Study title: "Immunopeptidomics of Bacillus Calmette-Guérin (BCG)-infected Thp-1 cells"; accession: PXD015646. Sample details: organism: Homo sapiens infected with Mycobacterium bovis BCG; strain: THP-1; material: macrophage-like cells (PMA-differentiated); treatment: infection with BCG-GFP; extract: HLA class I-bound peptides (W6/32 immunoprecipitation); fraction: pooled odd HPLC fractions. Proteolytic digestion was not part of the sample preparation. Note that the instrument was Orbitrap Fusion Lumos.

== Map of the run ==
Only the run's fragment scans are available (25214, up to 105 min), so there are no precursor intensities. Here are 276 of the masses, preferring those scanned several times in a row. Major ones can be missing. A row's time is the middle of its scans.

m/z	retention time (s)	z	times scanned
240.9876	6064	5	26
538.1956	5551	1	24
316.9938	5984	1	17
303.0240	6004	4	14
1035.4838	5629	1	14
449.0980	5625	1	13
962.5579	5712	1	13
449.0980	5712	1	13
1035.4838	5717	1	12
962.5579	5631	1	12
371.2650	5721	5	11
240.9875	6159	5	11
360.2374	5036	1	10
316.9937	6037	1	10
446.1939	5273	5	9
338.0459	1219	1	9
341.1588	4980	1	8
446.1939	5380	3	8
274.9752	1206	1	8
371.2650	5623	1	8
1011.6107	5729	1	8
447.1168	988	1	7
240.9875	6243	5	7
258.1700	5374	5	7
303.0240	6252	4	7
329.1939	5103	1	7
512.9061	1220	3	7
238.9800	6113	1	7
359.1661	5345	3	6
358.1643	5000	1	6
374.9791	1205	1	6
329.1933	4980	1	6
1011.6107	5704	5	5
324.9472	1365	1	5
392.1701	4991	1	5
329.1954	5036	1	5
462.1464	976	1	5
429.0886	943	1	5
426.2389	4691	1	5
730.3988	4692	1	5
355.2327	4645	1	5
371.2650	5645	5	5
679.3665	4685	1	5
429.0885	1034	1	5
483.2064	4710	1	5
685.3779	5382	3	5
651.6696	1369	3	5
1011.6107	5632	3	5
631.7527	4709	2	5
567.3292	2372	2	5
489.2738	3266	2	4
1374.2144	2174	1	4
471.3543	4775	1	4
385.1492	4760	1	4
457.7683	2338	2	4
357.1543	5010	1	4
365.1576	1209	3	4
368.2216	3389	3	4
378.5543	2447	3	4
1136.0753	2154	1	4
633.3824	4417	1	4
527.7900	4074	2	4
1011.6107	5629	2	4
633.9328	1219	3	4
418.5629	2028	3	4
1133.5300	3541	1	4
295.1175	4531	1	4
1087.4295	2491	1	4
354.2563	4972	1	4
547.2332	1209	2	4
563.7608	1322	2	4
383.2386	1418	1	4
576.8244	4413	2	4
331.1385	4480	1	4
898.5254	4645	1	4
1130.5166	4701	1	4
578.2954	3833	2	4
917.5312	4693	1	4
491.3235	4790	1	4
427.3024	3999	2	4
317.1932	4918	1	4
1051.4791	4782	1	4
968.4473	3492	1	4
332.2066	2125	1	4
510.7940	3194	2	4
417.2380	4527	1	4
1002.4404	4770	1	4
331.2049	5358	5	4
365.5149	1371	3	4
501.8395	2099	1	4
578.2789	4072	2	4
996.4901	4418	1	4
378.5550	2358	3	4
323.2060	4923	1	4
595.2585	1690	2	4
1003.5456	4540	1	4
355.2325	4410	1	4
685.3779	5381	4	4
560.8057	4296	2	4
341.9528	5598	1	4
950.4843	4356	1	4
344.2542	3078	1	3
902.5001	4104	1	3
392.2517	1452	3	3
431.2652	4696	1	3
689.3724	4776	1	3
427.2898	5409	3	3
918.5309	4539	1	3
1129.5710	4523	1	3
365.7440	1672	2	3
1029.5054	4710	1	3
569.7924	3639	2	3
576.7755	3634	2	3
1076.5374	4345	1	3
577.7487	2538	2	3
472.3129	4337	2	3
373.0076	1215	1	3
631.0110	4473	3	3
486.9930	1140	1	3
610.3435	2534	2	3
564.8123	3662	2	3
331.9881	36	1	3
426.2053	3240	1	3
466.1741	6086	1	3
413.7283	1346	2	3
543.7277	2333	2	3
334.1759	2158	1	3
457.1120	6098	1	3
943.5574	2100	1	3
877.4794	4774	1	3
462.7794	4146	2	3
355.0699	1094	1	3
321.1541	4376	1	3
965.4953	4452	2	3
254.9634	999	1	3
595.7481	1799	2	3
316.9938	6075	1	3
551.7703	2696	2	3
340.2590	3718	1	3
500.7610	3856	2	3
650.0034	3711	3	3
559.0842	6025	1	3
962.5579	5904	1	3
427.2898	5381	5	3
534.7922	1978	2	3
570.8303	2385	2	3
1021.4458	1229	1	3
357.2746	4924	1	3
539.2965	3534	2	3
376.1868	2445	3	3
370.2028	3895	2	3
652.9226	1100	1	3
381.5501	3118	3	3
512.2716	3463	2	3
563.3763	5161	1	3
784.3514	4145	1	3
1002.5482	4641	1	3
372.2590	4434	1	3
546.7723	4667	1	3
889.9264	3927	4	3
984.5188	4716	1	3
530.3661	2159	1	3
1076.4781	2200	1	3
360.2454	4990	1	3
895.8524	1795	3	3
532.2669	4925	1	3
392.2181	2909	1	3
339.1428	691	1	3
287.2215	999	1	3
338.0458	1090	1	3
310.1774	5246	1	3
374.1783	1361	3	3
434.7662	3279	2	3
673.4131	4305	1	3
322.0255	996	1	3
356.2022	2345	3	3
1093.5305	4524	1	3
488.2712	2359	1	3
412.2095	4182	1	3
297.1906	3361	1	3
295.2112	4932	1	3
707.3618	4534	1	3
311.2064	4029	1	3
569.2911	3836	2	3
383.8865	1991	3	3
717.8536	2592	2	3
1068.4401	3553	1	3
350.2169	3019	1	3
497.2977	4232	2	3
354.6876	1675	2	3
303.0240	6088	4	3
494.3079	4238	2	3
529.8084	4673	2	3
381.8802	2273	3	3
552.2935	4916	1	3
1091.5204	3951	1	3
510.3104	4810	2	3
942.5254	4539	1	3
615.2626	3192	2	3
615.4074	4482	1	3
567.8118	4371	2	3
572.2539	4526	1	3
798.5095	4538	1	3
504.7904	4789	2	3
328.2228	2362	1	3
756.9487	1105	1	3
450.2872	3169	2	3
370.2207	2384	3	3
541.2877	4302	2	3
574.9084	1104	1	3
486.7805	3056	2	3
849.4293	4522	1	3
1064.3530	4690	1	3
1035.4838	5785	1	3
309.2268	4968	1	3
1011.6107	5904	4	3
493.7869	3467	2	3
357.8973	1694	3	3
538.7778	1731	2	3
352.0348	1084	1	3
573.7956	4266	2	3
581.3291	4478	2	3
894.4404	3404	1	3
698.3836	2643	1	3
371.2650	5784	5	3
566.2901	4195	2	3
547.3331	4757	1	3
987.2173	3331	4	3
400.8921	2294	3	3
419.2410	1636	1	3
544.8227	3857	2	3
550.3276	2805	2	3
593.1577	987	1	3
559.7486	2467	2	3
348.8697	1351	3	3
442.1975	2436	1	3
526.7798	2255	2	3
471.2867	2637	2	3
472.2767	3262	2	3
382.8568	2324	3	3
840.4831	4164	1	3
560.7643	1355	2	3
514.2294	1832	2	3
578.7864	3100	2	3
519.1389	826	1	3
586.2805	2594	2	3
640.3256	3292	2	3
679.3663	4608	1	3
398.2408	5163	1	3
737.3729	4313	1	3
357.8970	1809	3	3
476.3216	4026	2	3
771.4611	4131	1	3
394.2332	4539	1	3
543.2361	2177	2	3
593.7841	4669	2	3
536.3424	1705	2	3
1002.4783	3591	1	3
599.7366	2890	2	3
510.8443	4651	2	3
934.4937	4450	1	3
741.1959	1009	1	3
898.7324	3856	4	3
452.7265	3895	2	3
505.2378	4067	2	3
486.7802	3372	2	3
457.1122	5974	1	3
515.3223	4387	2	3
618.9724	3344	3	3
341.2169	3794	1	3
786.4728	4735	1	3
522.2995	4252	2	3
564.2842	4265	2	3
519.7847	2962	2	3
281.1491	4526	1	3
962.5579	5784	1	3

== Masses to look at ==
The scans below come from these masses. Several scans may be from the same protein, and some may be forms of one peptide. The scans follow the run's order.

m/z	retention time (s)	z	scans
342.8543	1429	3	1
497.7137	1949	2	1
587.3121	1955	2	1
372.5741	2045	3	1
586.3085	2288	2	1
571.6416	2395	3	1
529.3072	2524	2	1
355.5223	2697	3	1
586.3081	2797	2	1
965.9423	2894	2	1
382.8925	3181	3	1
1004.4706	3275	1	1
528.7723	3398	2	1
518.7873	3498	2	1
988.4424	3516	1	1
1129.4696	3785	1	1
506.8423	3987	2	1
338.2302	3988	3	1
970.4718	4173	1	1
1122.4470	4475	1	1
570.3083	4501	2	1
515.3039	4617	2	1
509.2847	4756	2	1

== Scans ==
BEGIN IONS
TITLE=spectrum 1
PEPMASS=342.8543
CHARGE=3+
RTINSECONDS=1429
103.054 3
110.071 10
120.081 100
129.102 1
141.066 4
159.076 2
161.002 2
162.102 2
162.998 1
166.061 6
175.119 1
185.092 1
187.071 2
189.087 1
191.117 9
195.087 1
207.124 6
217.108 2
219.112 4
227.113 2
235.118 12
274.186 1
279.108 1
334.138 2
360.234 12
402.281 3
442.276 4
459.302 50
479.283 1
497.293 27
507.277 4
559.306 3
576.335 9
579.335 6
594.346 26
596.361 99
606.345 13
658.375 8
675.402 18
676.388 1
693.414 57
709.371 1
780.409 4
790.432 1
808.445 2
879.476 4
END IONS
Peptide call: FADPHGKRV
How sure: almost certain, 99%
Other candidates: nothing close
Identified fragments: Imm-H (110.07), Imm-F (120.08), internal-AD-CO (159.08), internal-AD (187.07), a2 (191.12), internal-HG (195.09), internal-PH-CO (207.12), b2 (219.11), internal-PH (235.12), y2 (274.19), b3 (334.14), y3 (402.28), y4-NH3 (442.28), y4 (459.30), internal-HGKR (479.28), internal-PHGKR (576.34), y5-NH3 (579.34), y5 (596.36), y6-NH3 (676.39), y6 (693.41), y7-H2O (790.43), y7 (808.45), y8 (879.48)

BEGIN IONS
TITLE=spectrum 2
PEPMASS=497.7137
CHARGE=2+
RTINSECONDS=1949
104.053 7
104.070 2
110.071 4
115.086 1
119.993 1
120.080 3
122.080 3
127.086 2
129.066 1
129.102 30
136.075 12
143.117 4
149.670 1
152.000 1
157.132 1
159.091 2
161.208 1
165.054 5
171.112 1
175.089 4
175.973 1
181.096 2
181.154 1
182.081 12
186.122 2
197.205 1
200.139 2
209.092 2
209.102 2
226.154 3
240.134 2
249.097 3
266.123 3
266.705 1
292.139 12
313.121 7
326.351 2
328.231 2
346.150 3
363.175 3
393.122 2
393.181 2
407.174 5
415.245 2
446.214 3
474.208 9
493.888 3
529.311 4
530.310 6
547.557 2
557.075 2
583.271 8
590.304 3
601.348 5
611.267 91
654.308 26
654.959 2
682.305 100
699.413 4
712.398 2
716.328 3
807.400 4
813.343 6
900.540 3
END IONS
Peptide call: (-17.03)-QPHQHAMY
How sure: almost certain, 99%
Other candidates: nothing close
Identified fragments: Imm-M (104.05), Imm-H (110.07), Imm-Y (136.08), a2 (181.10), y1 (182.08), b2 (209.09), internal-HA (209.10), internal-HQ (266.12), y2 (313.12), b3 (346.15), internal-PHQ (363.18), b7++ (407.17), a4 (446.21), b4 (474.21), a5 (583.27), b5 (611.27), a6 (654.31), b6 (682.31), b7 (813.34)

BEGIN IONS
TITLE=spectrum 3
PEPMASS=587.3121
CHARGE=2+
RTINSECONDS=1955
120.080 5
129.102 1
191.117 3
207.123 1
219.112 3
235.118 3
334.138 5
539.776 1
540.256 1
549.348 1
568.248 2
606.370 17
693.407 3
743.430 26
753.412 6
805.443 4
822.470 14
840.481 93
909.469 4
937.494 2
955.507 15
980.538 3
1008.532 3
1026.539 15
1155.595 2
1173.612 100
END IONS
Relative to scan 1, this peptide measures about 147.07 Da heavier. Shared peaks include that scan's b2 and b3. Shifted by that mass: scan 1's y3 to 549.35 (y4 here), y4 to 606.37 (y5 here), y5 to 743.43 (y6 here), y6 to 840.48 (y7 here), y7 to 955.51 (y8 here).
Peptide call: FADPHGKRVF
How sure: almost certain, 99%
Other candidates: nothing close
Identified fragments: Imm-F (120.08), a2 (191.12), internal-PH-CO (207.12), b2 (219.11), internal-PH (235.12), b3 (334.14), a5 (540.26), y4 (549.35), b5 (568.25), y5 (606.37), y6 (743.43), y7 (840.48), b8 (909.47), y8-H2O (937.49), y8 (955.51), a9 (980.54), b9 (1008.53), y9 (1026.54), precursor (1173.61)

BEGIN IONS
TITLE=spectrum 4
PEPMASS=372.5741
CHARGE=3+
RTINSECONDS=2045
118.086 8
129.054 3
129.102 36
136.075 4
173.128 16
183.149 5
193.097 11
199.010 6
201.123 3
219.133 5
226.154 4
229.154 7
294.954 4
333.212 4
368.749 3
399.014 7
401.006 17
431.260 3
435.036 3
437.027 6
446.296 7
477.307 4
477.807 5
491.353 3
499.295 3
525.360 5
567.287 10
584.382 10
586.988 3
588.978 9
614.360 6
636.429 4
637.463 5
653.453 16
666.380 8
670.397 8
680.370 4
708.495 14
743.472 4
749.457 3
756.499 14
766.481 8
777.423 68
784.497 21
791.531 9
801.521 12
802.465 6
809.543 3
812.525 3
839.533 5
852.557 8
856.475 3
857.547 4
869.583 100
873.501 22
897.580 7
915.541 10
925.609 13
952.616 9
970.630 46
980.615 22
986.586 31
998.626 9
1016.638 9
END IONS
Peptide call: RLVRKMITV
How sure: highly likely, 90%
Other candidates: nothing close
Identified fragments: y1 (118.09), y2-H2O (201.12), y2 (219.13), b4 (525.36), b5-NH3 (636.43), b5 (653.45), a6 (756.50), b6-H2O (766.48), b6 (784.50), a7 (869.58), b7 (897.58), a8 (970.63), b8-H2O (980.62), b8 (998.63)

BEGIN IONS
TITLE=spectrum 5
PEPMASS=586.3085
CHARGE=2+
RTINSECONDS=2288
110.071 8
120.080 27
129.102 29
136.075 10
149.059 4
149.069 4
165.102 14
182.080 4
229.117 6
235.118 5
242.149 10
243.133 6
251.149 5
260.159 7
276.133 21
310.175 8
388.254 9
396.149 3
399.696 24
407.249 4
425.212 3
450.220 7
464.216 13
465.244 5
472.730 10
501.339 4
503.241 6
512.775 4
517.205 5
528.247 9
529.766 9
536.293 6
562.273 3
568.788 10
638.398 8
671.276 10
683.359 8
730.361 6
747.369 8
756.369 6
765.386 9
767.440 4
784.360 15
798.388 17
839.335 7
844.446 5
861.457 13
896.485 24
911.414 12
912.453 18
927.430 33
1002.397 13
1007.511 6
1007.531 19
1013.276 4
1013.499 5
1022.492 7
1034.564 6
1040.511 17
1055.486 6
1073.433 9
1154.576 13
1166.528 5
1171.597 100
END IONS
Peptide call: FQEEHLKQL
How sure: almost certain, 99%
Other candidates: nothing close
Identified fragments: Imm-H (110.07), Imm-F (120.08), y2-H2O (242.15), y2-NH3 (243.13), y2 (260.16), b2 (276.13), y3 (388.25), internal-EEH (396.15), y4 (501.34), y8++ (512.78), y5 (638.40), b5 (671.28), a6 (756.37), y6 (767.44), b6 (784.36), y7 (896.49), b7 (912.45), y8-NH3 (1007.51), b8-H2O (1022.49), b8 (1040.51)

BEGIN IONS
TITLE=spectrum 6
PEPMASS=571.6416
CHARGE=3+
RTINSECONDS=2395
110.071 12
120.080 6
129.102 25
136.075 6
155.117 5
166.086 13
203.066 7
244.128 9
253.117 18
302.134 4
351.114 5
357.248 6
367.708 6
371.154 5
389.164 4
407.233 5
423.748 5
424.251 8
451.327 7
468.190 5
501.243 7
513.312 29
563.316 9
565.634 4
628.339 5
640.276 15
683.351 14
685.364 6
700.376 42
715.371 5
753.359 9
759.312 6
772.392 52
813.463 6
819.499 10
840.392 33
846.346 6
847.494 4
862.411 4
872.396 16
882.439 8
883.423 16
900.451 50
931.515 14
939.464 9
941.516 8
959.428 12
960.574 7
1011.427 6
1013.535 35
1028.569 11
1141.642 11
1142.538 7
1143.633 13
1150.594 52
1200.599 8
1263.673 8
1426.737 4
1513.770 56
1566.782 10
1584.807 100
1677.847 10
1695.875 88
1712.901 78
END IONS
Peptide call: KASYIHLQGSDLRPQ
How sure: almost certain, 99%
Other candidates: nothing close
Identified fragments: Imm-H (110.07), Imm-Y (136.08), internal-SD (203.07), y2 (244.13), b7++ (407.23), internal-SYIH (501.24), y4 (513.31), b5 (563.32), precursor-H2O+++ (565.63), y5 (628.34), b6-NH3 (683.35), b6 (700.38), y6 (715.37), y7 (772.39), b7 (813.46), y8-H2O (882.44), y8-NH3 (883.42), y8 (900.45), b8 (941.52), y9 (1013.54), y10 (1150.59), b11 (1200.60), y11 (1263.67), y12 (1426.74), y13 (1513.77), y14 (1584.81), precursor (1712.90)

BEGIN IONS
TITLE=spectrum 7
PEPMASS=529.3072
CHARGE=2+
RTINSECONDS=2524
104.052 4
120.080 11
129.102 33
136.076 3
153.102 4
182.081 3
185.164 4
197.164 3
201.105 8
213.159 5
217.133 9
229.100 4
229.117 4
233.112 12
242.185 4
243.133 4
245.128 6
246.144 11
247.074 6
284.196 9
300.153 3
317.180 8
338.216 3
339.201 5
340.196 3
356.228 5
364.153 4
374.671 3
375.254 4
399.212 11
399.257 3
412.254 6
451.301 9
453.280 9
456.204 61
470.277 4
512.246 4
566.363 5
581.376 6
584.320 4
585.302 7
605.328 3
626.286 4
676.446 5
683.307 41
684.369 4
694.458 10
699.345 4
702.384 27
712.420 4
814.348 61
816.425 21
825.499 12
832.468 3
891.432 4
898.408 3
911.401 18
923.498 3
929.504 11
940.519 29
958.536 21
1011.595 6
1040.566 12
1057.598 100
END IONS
Peptide call: KLNPKIMDV
How sure: almost certain, 99%
Other candidates: nothing close
Identified fragments: Imm-M (104.05), y2 (233.11), b2 (242.19), b3-H2O (338.22), b3-NH3 (339.20), internal-NPK (340.20), b3 (356.23), y3 (364.15), b4 (453.28), internal-PKIM (470.28), b5 (581.38), internal-PKIMD (585.30), y5 (605.33), b6-H2O (676.45), y6-H2O (684.37), b6 (694.46), y6 (702.38), y7 (816.43), b7 (825.50), b8-NH3 (923.50), y8 (929.50), b8 (940.52), precursor (1057.60)

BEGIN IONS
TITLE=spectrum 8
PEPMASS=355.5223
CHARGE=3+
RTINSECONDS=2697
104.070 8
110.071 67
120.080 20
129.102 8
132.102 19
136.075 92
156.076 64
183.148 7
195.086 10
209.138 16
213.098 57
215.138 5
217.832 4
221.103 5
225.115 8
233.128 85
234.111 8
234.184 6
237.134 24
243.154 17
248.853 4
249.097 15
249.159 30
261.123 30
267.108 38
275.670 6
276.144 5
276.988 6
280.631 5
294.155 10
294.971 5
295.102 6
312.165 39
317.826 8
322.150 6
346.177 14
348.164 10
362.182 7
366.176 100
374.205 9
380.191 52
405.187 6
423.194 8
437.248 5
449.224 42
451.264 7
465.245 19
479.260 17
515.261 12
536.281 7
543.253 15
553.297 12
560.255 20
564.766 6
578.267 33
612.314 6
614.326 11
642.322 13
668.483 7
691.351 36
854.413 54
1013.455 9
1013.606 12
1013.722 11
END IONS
Peptide call: LPYLEHVGH
How sure: almost certain, 99%
Other candidates: nothing close
Identified fragments: Imm-H (110.07), Imm-Y (136.08), y1 (156.08), a2 (183.15), y2-H2O (195.09), internal-HV-CO (209.14), y2 (213.10), y4++ (225.12), internal-PY-CO (233.13), internal-HV (237.13), internal-EH-H2O (249.10), internal-PY (261.12), internal-EH (267.11), y5-H2O++ (280.63), y3-H2O (294.16), y3 (312.17), y8+++ (317.83), y6++ (346.18), internal-EHV-H2O (348.16), internal-LEH-H2O (362.18), internal-EHV (366.18), b3 (374.21), internal-LEH (380.19), internal-EHVG (423.19), y4 (449.22), internal-LEHV (479.26), internal-YLEH (543.25), y5-H2O (560.26), y5 (578.27), y6 (691.35), y7 (854.41)

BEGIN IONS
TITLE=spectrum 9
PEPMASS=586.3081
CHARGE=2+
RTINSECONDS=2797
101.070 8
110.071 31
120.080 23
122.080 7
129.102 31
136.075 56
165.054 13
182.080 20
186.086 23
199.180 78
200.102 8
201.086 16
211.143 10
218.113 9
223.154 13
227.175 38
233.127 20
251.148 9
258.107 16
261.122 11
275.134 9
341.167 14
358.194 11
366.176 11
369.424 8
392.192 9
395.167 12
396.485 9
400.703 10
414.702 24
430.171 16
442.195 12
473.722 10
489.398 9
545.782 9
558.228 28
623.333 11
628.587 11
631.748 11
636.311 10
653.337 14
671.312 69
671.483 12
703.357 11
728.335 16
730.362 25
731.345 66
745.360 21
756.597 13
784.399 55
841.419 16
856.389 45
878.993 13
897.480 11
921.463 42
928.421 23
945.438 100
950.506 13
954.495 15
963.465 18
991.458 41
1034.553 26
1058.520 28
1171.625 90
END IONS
Peptide call: ILYEHQLGQA
How sure: almost certain, 99%
Other candidates: nothing close
Identified fragments: Imm-Q (101.07), Imm-H (110.07), Imm-Y (136.08), a2 (199.18), y2-H2O (200.10), y2-NH3 (201.09), y2 (218.11), b2 (227.18), y3-NH3 (258.11), y3 (275.13), internal-EHQ (395.17), internal-YEH (430.17), internal-YEHQ (558.23), y6-NH3 (636.31), y6 (653.34), b6 (784.40), b7 (897.48), y8-NH3 (928.42), y8 (945.44), b8 (954.50), y9 (1058.52)

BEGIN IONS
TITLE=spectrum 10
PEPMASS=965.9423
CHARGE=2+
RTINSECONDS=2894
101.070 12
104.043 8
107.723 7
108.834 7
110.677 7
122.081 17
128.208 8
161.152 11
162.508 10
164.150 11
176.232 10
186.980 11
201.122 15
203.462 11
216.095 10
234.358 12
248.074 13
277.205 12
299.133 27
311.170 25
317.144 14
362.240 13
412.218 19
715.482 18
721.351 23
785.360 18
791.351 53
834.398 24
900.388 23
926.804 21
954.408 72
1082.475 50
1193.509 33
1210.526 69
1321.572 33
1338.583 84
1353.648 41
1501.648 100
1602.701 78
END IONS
Peptide call: ISQTYQQQYGRSLEDD
How sure: almost certain, 99%
Other candidates: nothing close
Identified fragments: Imm-Q (101.07), b2 (201.12), internal-SQ (216.10), internal-SQT-H2O (299.13), b3-H2O (311.17), internal-SQT (317.14), b4-H2O (412.22), b6 (721.35), y7 (791.35), y15-H2O++ (900.39), y8 (954.41), y9 (1082.48), y10-NH3 (1193.51), y10 (1210.53), y11-NH3 (1321.57), y11 (1338.58), b11 (1353.65), y12 (1501.65), y13 (1602.70)

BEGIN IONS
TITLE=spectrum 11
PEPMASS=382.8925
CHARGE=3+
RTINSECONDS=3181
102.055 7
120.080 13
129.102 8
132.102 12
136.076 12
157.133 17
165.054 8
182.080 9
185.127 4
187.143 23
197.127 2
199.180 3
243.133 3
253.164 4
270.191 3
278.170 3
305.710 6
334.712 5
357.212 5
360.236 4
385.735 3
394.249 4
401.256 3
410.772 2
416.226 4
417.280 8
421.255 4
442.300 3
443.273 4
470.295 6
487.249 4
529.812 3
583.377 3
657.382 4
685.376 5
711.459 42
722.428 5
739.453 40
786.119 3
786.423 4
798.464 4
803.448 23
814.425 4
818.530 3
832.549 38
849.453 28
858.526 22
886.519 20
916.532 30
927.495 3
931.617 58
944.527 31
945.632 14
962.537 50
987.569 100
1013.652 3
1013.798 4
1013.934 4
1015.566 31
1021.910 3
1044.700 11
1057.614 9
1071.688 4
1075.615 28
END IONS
Peptide call: ALLRREFEL
How sure: almost certain, 99%
Other candidates: nothing close
Identified fragments: Imm-E (102.06), Imm-F (120.08), y1 (132.10), a2 (157.13), b2 (185.13), y2-H2O (243.13), b5++ (305.71), y6-H2O++ (416.23), a6 (711.46), b6-NH3 (722.43), b6 (739.45), y6 (849.45), a7 (858.53), b7 (886.52), y7-H2O (944.53), y7 (962.54), a8 (987.57), b8 (1015.57), y8-H2O (1057.61), y8 (1075.62)

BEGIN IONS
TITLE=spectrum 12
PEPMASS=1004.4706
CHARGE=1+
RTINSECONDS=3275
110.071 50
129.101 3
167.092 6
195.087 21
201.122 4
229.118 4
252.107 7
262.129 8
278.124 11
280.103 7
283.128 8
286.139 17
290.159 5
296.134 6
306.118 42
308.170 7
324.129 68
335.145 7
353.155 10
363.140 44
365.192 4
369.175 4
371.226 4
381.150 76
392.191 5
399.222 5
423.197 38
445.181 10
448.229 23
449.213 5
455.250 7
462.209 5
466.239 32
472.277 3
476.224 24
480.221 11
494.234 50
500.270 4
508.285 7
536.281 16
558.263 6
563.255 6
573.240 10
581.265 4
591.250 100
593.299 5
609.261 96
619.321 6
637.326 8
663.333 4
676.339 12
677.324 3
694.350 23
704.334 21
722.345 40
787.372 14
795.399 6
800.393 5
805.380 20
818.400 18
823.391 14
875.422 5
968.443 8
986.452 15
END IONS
Peptide call: EGHGLDLTY
How sure: almost certain, 99%
Other candidates: nothing close
Identified fragments: Imm-H (110.07), internal-GH-CO (167.09), internal-GH (195.09), internal-LD-CO (201.12), internal-LD (229.12), internal-GHG (252.11), y2 (283.13), internal-GLD (286.14), a3 (296.13), internal-HGL (308.17), b3 (324.13), a4 (353.16), b4-H2O (363.14), internal-GHGL (365.19), b4 (381.15), internal-GLDL (399.22), internal-HGLD (423.20), a5 (466.24), b5-H2O (476.22), b5 (494.23), a6 (581.27), b6-H2O (591.25), b6 (609.26), y6-H2O (663.33), a7 (694.35), b7-H2O (704.33), b7 (722.35), a8 (795.40), y7-H2O (800.39), b8-H2O (805.38), y7 (818.40), b8 (823.39), y8 (875.42), precursor-H2O (986.45)

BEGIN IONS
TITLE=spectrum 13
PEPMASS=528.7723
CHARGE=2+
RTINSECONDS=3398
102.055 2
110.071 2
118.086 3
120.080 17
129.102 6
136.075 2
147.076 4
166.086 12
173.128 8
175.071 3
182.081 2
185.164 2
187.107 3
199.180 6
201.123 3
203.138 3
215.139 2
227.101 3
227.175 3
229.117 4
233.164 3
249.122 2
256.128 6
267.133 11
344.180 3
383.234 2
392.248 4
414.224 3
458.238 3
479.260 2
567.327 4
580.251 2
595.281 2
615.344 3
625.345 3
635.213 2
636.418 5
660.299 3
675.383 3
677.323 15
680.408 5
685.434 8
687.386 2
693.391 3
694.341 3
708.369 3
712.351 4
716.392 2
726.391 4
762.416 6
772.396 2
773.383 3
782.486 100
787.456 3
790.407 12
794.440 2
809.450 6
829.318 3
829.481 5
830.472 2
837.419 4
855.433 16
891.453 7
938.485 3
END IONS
Peptide call: FDKTANITF
How sure: almost certain, 98%
Other candidates: nothing close
Identified fragments: Imm-F (120.08), y1 (166.09), y2-H2O (249.12), y2 (267.13), b6-NH3 (660.30), b6 (677.32), a7 (762.42), b7-H2O (772.40), b7-NH3 (773.38), b7 (790.41), y7 (794.44), b8 (891.45)

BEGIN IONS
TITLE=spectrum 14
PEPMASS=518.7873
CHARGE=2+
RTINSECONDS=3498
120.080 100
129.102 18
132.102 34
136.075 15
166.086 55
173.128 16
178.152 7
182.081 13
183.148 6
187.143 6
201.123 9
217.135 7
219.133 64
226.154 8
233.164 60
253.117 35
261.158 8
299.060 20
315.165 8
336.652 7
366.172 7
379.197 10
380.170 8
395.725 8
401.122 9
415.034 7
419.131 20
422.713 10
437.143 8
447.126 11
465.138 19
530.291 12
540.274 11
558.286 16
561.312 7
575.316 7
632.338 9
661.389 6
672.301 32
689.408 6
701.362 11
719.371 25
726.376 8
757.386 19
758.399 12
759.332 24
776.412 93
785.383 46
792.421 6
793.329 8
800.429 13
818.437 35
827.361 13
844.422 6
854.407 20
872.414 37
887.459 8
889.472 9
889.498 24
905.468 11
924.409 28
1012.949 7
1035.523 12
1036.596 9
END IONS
Peptide call: FLDKAGSVSL
How sure: almost certain, 99%
Other candidates: nothing close
Identified fragments: Imm-F (120.08), y1 (132.10), y2-H2O (201.12), y2 (219.13), a2 (233.16), b2 (261.16), internal-DKA (315.17), b5-NH3 (558.29), b5 (575.32), b6 (632.34), y7 (661.39), b7-H2O (701.36), b7 (719.37), y8-H2O (758.40), y8 (776.41), b8-H2O (800.43), b8 (818.44), b9-H2O (887.46), y9 (889.50), b9 (905.47)

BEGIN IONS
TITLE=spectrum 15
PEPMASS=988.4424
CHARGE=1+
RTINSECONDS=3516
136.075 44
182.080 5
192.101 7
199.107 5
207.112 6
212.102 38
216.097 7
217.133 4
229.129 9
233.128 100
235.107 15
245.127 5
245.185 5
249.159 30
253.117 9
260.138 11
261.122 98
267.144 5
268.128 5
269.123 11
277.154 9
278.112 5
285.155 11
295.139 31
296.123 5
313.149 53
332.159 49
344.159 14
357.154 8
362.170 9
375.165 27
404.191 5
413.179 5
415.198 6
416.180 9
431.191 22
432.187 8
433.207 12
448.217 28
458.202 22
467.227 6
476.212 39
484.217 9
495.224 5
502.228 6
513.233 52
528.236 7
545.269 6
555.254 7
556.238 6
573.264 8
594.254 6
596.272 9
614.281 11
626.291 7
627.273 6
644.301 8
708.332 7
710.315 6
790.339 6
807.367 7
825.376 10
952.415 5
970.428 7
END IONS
Peptide call: YPNTPYAY
How sure: almost certain, 99%
Other candidates: nothing close
Identified fragments: Imm-Y (136.08), y1 (182.08), internal-TP (199.11), internal-PN (212.10), internal-NT (216.10), a2 (233.13), y2-H2O (235.11), y2 (253.12), b2 (261.12), internal-PNT-H2O (295.14), internal-PNT (313.15), internal-PYA (332.16), internal-TPY-H2O (344.16), internal-TPY (362.17), b3 (375.17), y3 (416.18), internal-TPYA (433.21), a4 (448.22), b4-H2O (458.20), b4 (476.21), y4-H2O (495.22), y4 (513.23), a5 (545.27), b5-H2O (555.25), b5-NH3 (556.24), b5 (573.26), y5-H2O (596.27), y5 (614.28), internal-PNTPYA (644.30), y6-H2O (710.32), b7-NH3 (790.34), b7 (807.37), y7 (825.38), precursor-H2O (970.43)

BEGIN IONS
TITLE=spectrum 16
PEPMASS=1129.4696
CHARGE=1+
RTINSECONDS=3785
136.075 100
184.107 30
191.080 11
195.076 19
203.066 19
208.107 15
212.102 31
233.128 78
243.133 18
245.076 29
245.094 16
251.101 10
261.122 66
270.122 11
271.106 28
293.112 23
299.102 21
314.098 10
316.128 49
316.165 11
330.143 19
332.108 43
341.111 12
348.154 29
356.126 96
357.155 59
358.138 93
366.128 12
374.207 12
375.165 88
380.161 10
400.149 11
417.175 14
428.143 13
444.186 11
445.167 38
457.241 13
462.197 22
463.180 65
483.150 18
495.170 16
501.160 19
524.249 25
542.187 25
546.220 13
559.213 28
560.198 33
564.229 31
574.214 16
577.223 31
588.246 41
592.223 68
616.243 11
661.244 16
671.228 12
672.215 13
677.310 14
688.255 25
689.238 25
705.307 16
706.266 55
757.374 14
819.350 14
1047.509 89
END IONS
Peptide call: NPYSDEIEY
How sure: almost certain, 99%
Other candidates: nothing close
Identified fragments: Imm-Y (136.08), a2 (184.11), b2 (212.10), y2-H2O (293.11), internal-SDE-H2O (314.10), internal-PYS-H2O (330.14), internal-SDE (332.11), internal-PYS (348.15), internal-YSD (366.13), b3 (375.17), b4-H2O (444.19), b4-NH3 (445.17), b4 (462.20), internal-PYSD (463.18), internal-YSDE (495.17), b5-H2O (559.21), b5-NH3 (560.20), b5 (577.22), internal-PYSDE (592.22), b6-H2O (688.26), b6-NH3 (689.24), internal-PYSDEI (705.31), b6 (706.27), b7 (819.35)

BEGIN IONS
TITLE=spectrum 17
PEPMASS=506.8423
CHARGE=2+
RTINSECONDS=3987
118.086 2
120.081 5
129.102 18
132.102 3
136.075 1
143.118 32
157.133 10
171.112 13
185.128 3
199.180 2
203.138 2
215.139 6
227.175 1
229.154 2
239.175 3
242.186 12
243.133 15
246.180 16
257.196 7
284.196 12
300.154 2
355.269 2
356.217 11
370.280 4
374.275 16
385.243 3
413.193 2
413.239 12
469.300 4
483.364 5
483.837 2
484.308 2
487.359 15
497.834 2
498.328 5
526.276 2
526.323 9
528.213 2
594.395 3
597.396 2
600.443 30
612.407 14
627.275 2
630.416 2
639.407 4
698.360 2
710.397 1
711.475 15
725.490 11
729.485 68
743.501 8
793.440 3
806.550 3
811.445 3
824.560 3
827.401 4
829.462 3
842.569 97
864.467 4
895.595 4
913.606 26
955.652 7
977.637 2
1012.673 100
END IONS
Peptide call: GLIEILKKV
How sure: almost certain, 99%
Other candidates: nothing close
Identified fragments: y1 (118.09), a2 (143.12), b2 (171.11), internal-LI-CO (199.18), internal-IE-CO (215.14), internal-LI (227.18), y2-NH3 (229.15), internal-LK (242.19), internal-IE (243.13), y2 (246.18), internal-KK (257.20), b3 (284.20), internal-ILK (355.27), internal-LIE (356.22), internal-LKK (370.28), y3 (374.28), a4 (385.24), b4 (413.24), internal-LIEI (469.30), internal-ILKK (483.36), internal-EILK (484.31), y4 (487.36), precursor-H2O++ (497.83), precursor-NH3++ (498.33), b5 (526.32), y5 (600.44), b6 (639.41), y6-H2O (711.48), y6 (729.49), y7-H2O (824.56), y7 (842.57), b8 (895.60), y8 (955.65), precursor (1012.67)

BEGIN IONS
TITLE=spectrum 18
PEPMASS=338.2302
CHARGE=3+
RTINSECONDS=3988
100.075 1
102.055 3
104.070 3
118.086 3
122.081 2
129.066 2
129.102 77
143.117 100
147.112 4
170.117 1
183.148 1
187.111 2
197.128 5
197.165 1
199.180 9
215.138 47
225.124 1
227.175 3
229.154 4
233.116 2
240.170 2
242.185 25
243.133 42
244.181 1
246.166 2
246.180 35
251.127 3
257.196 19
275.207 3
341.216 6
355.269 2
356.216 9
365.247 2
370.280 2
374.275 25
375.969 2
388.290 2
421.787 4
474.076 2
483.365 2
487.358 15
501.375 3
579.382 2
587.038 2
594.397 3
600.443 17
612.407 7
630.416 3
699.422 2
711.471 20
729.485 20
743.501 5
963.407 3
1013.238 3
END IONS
Same neutral mass as scan 17, in a different charge state and at about the same time. Shared peaks include that scan's y1, y2, y3, y4, y5 and y6.
Peptide call: GLIEILKKV
How sure: more likely than not, 80%
Other candidates: IVAEIIKKV - less likely, 20%
Identified fragments for the first candidate: y1-H2O (100.08), Imm-E (102.06), y1 (118.09), a2 (143.12), internal-LI-CO (199.18), internal-IE-CO (215.14), internal-IE-H2O (225.12), internal-LI (227.18), y2-NH3 (229.15), internal-LK (242.19), internal-IE (243.13), y4++ (244.18), y2 (246.18), internal-KK (257.20), internal-ILK (355.27), internal-LIE (356.22), y6++ (365.25), internal-LKK (370.28), y3 (374.28), y7++ (421.79), internal-ILKK (483.37), y4 (487.36), y5 (600.44), y6-H2O (711.47), y6 (729.49)

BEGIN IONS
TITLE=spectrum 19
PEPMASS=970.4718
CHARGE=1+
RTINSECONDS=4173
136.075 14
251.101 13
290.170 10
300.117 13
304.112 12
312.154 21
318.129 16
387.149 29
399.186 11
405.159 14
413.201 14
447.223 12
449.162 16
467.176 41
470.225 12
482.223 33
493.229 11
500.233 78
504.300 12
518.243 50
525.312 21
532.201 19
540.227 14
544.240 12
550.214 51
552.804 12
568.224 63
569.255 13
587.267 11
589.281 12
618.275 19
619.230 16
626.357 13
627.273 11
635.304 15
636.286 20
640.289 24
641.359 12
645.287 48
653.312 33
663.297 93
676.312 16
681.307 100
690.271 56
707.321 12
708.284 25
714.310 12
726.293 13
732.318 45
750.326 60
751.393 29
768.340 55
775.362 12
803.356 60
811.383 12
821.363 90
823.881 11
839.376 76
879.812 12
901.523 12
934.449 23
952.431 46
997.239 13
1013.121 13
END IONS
Peptide call: YSTDTLSAL
How sure: almost certain, 99%
Other candidates: nothing close
Identified fragments: Imm-Y (136.08), b2 (251.10), y3 (290.17), internal-TDT-H2O (300.12), internal-STD (304.11), internal-TDT (318.13), internal-STDT (405.16), b4-H2O (449.16), b4 (467.18), y5 (504.30), a5 (540.23), b5-H2O (550.21), b5 (568.22), a6 (653.31), b6-H2O (663.30), b6 (681.31), b7-H2O (750.33), b7 (768.34), a8 (811.38), b8-H2O (821.36), b8 (839.38)

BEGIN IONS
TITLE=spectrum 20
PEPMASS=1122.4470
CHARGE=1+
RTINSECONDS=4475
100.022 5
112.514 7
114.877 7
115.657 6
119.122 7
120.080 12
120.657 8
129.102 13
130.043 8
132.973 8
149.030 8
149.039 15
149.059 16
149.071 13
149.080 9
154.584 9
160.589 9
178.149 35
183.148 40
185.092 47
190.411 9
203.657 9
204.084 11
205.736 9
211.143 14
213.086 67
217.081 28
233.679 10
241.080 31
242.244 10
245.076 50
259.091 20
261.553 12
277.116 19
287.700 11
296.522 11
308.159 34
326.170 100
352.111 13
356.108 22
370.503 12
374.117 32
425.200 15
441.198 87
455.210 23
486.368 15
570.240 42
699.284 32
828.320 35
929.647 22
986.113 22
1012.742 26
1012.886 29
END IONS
Peptide call: DPIDEEEEF
How sure: almost certain, 99%
Other candidates: nothing close
Identified fragments: Imm-F (120.08), a2 (185.09), b2 (213.09), y2-H2O (277.12), b3 (326.17), internal-DEE-H2O (356.11), internal-DEE (374.12), b4 (441.20), internal-PIDE (455.21), b5 (570.24), b6 (699.28), b7 (828.32)

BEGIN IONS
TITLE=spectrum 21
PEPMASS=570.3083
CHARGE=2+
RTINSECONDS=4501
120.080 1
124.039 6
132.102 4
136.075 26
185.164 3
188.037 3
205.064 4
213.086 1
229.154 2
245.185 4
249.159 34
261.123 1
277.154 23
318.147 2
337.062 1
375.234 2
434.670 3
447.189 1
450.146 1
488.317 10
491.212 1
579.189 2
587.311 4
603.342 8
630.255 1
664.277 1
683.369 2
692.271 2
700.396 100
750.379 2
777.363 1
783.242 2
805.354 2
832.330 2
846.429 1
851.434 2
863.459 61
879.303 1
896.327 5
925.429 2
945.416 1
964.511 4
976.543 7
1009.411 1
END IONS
Peptide call: YLYPDLSRL
How sure: almost certain, 99%
Other candidates: nothing close
Identified fragments: y1 (132.10), Imm-Y (136.08), internal-PD (213.09), a2 (249.16), internal-YP (261.12), b2 (277.15), y3 (375.23), y4 (488.32), y5 (603.34), y6-NH3 (683.37), y6 (700.40), y7-NH3 (846.43), y7 (863.46), y8 (976.54)

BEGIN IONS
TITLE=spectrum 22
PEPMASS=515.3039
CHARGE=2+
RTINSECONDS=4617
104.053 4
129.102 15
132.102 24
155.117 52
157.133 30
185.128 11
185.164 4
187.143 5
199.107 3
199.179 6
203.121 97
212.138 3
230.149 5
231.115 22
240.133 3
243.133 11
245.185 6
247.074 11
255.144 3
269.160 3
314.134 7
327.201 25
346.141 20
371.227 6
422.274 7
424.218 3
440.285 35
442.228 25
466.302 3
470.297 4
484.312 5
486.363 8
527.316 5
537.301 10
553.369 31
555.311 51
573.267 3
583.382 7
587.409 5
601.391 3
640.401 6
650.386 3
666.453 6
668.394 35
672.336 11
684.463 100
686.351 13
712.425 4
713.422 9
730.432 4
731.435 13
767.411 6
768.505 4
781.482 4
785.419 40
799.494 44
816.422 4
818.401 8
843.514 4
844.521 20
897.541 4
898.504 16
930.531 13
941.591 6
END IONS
Peptide call: VMDPTKILI
How sure: almost certain, 99%
Other candidates: nothing close
Identified fragments: Imm-M (104.05), y1 (132.10), internal-PT (199.11), a2 (203.12), internal-TK-H2O (212.14), internal-TK (230.15), b2 (231.12), y2 (245.19), internal-MD (247.07), internal-DPT (314.13), internal-PTK (327.20), b3 (346.14), internal-PTKI (440.29), internal-DPTK (442.23), y4 (486.36), internal-PTKIL (553.37), y5 (587.41), y6-H2O (666.45), b6 (672.34), y6 (684.46), b7-H2O (767.41), y7-H2O (781.48), b7 (785.42), y7 (799.49), b8 (898.50), y8 (930.53)

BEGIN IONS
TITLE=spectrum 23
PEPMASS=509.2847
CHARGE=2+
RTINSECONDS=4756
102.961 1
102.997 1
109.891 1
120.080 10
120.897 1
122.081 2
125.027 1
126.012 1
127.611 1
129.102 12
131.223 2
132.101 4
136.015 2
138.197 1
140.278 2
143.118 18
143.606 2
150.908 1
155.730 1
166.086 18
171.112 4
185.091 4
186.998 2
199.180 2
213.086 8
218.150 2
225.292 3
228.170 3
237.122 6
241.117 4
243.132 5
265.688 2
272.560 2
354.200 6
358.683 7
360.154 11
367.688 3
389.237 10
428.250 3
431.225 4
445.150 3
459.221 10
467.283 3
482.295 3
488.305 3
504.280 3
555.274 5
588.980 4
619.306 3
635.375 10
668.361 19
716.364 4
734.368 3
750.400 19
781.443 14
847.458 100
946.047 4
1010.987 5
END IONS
Peptide call: GLPDFVKEL
How sure: almost certain, 98%
Other candidates: nothing close
Identified fragments: Imm-F (120.08), y1 (132.10), a2 (143.12), b2 (171.11), internal-PD-CO (185.09), internal-PD (213.09), internal-VK (228.17), y2-H2O (243.13), internal-PDF (360.15), y3 (389.24), internal-PDFV (459.22), y4 (488.31), internal-FVKE (504.28), y5 (635.38), y6 (750.40), y7 (847.46)

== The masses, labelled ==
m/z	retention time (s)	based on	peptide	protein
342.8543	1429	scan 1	FADPHGKRV	CLASP2
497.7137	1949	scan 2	(-17.03)-QPHQHAMY	IDE
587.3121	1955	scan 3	FADPHGKRVF	CLASP2
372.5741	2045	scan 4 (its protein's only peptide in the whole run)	RLVRKMITV	RICTOR (rests on one peptide)
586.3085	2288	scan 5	FQEEHLKQL	IDE
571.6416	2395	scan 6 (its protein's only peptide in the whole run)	KASYIHLQGSDLRPQ	PPP5C (rests on one peptide)
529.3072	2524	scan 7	KLNPKIMDV	TNS3
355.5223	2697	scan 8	LPYLEHVGH	NFE2L1
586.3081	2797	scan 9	ILYEHQLGQA	PRRC2C
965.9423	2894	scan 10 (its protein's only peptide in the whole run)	ISQTYQQQYGRSLEDD	ANXA4 (rests on one peptide)
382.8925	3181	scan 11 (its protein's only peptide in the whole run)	ALLRREFEL	MTCL2 (rests on one peptide)
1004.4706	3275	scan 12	EGHGLDLTY	TNS3
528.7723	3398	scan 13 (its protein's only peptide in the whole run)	FDKTANITF	PPP6R1 (rests on one peptide)
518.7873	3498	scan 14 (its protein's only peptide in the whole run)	FLDKAGSVSL	FMNL1 (rests on one peptide)
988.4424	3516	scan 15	YPNTPYAY	APEX1
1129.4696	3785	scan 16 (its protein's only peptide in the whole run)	NPYSDEIEY	ARNT (or a close relative) (rests on one peptide)
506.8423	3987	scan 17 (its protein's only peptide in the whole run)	GLIEILKKV	PDCD5 (rests on one peptide)
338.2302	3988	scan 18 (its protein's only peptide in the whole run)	GLIEILKKV (uncertain)	PDCD5, if the peptide is right (rests on one peptide)
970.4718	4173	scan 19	YSTDTLSAL	HIPK1
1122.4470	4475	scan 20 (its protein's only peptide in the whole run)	DPIDEEEEF	PHIP (rests on one peptide)
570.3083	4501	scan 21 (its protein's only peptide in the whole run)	YLYPDLSRL	SLC6A11 (rests on one peptide)
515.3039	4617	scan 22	VMDPTKILI	PAN3
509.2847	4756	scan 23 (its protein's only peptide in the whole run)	GLPDFVKEL	MGAM2 (rests on one peptide)

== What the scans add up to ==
- Scans 1 and 3: 2 peptides of CLIP-associating protein 2 (CLASP2, O75122, Homo sapiens). These scans cover residues 703-712 of its 1294 residues.
- Scans 2 and 5: 2 peptides of Insulin-degrading enzyme (IDE, P14735, Homo sapiens). These scans cover residues 293-301 and 677-684 of its 1019 residues.
- Scans 7 and 12: 2 peptides of Tensin-3 (TNS3, Q68CZ2, Homo sapiens). These scans cover residues 3-11 and 63-71 of its 1445 residues.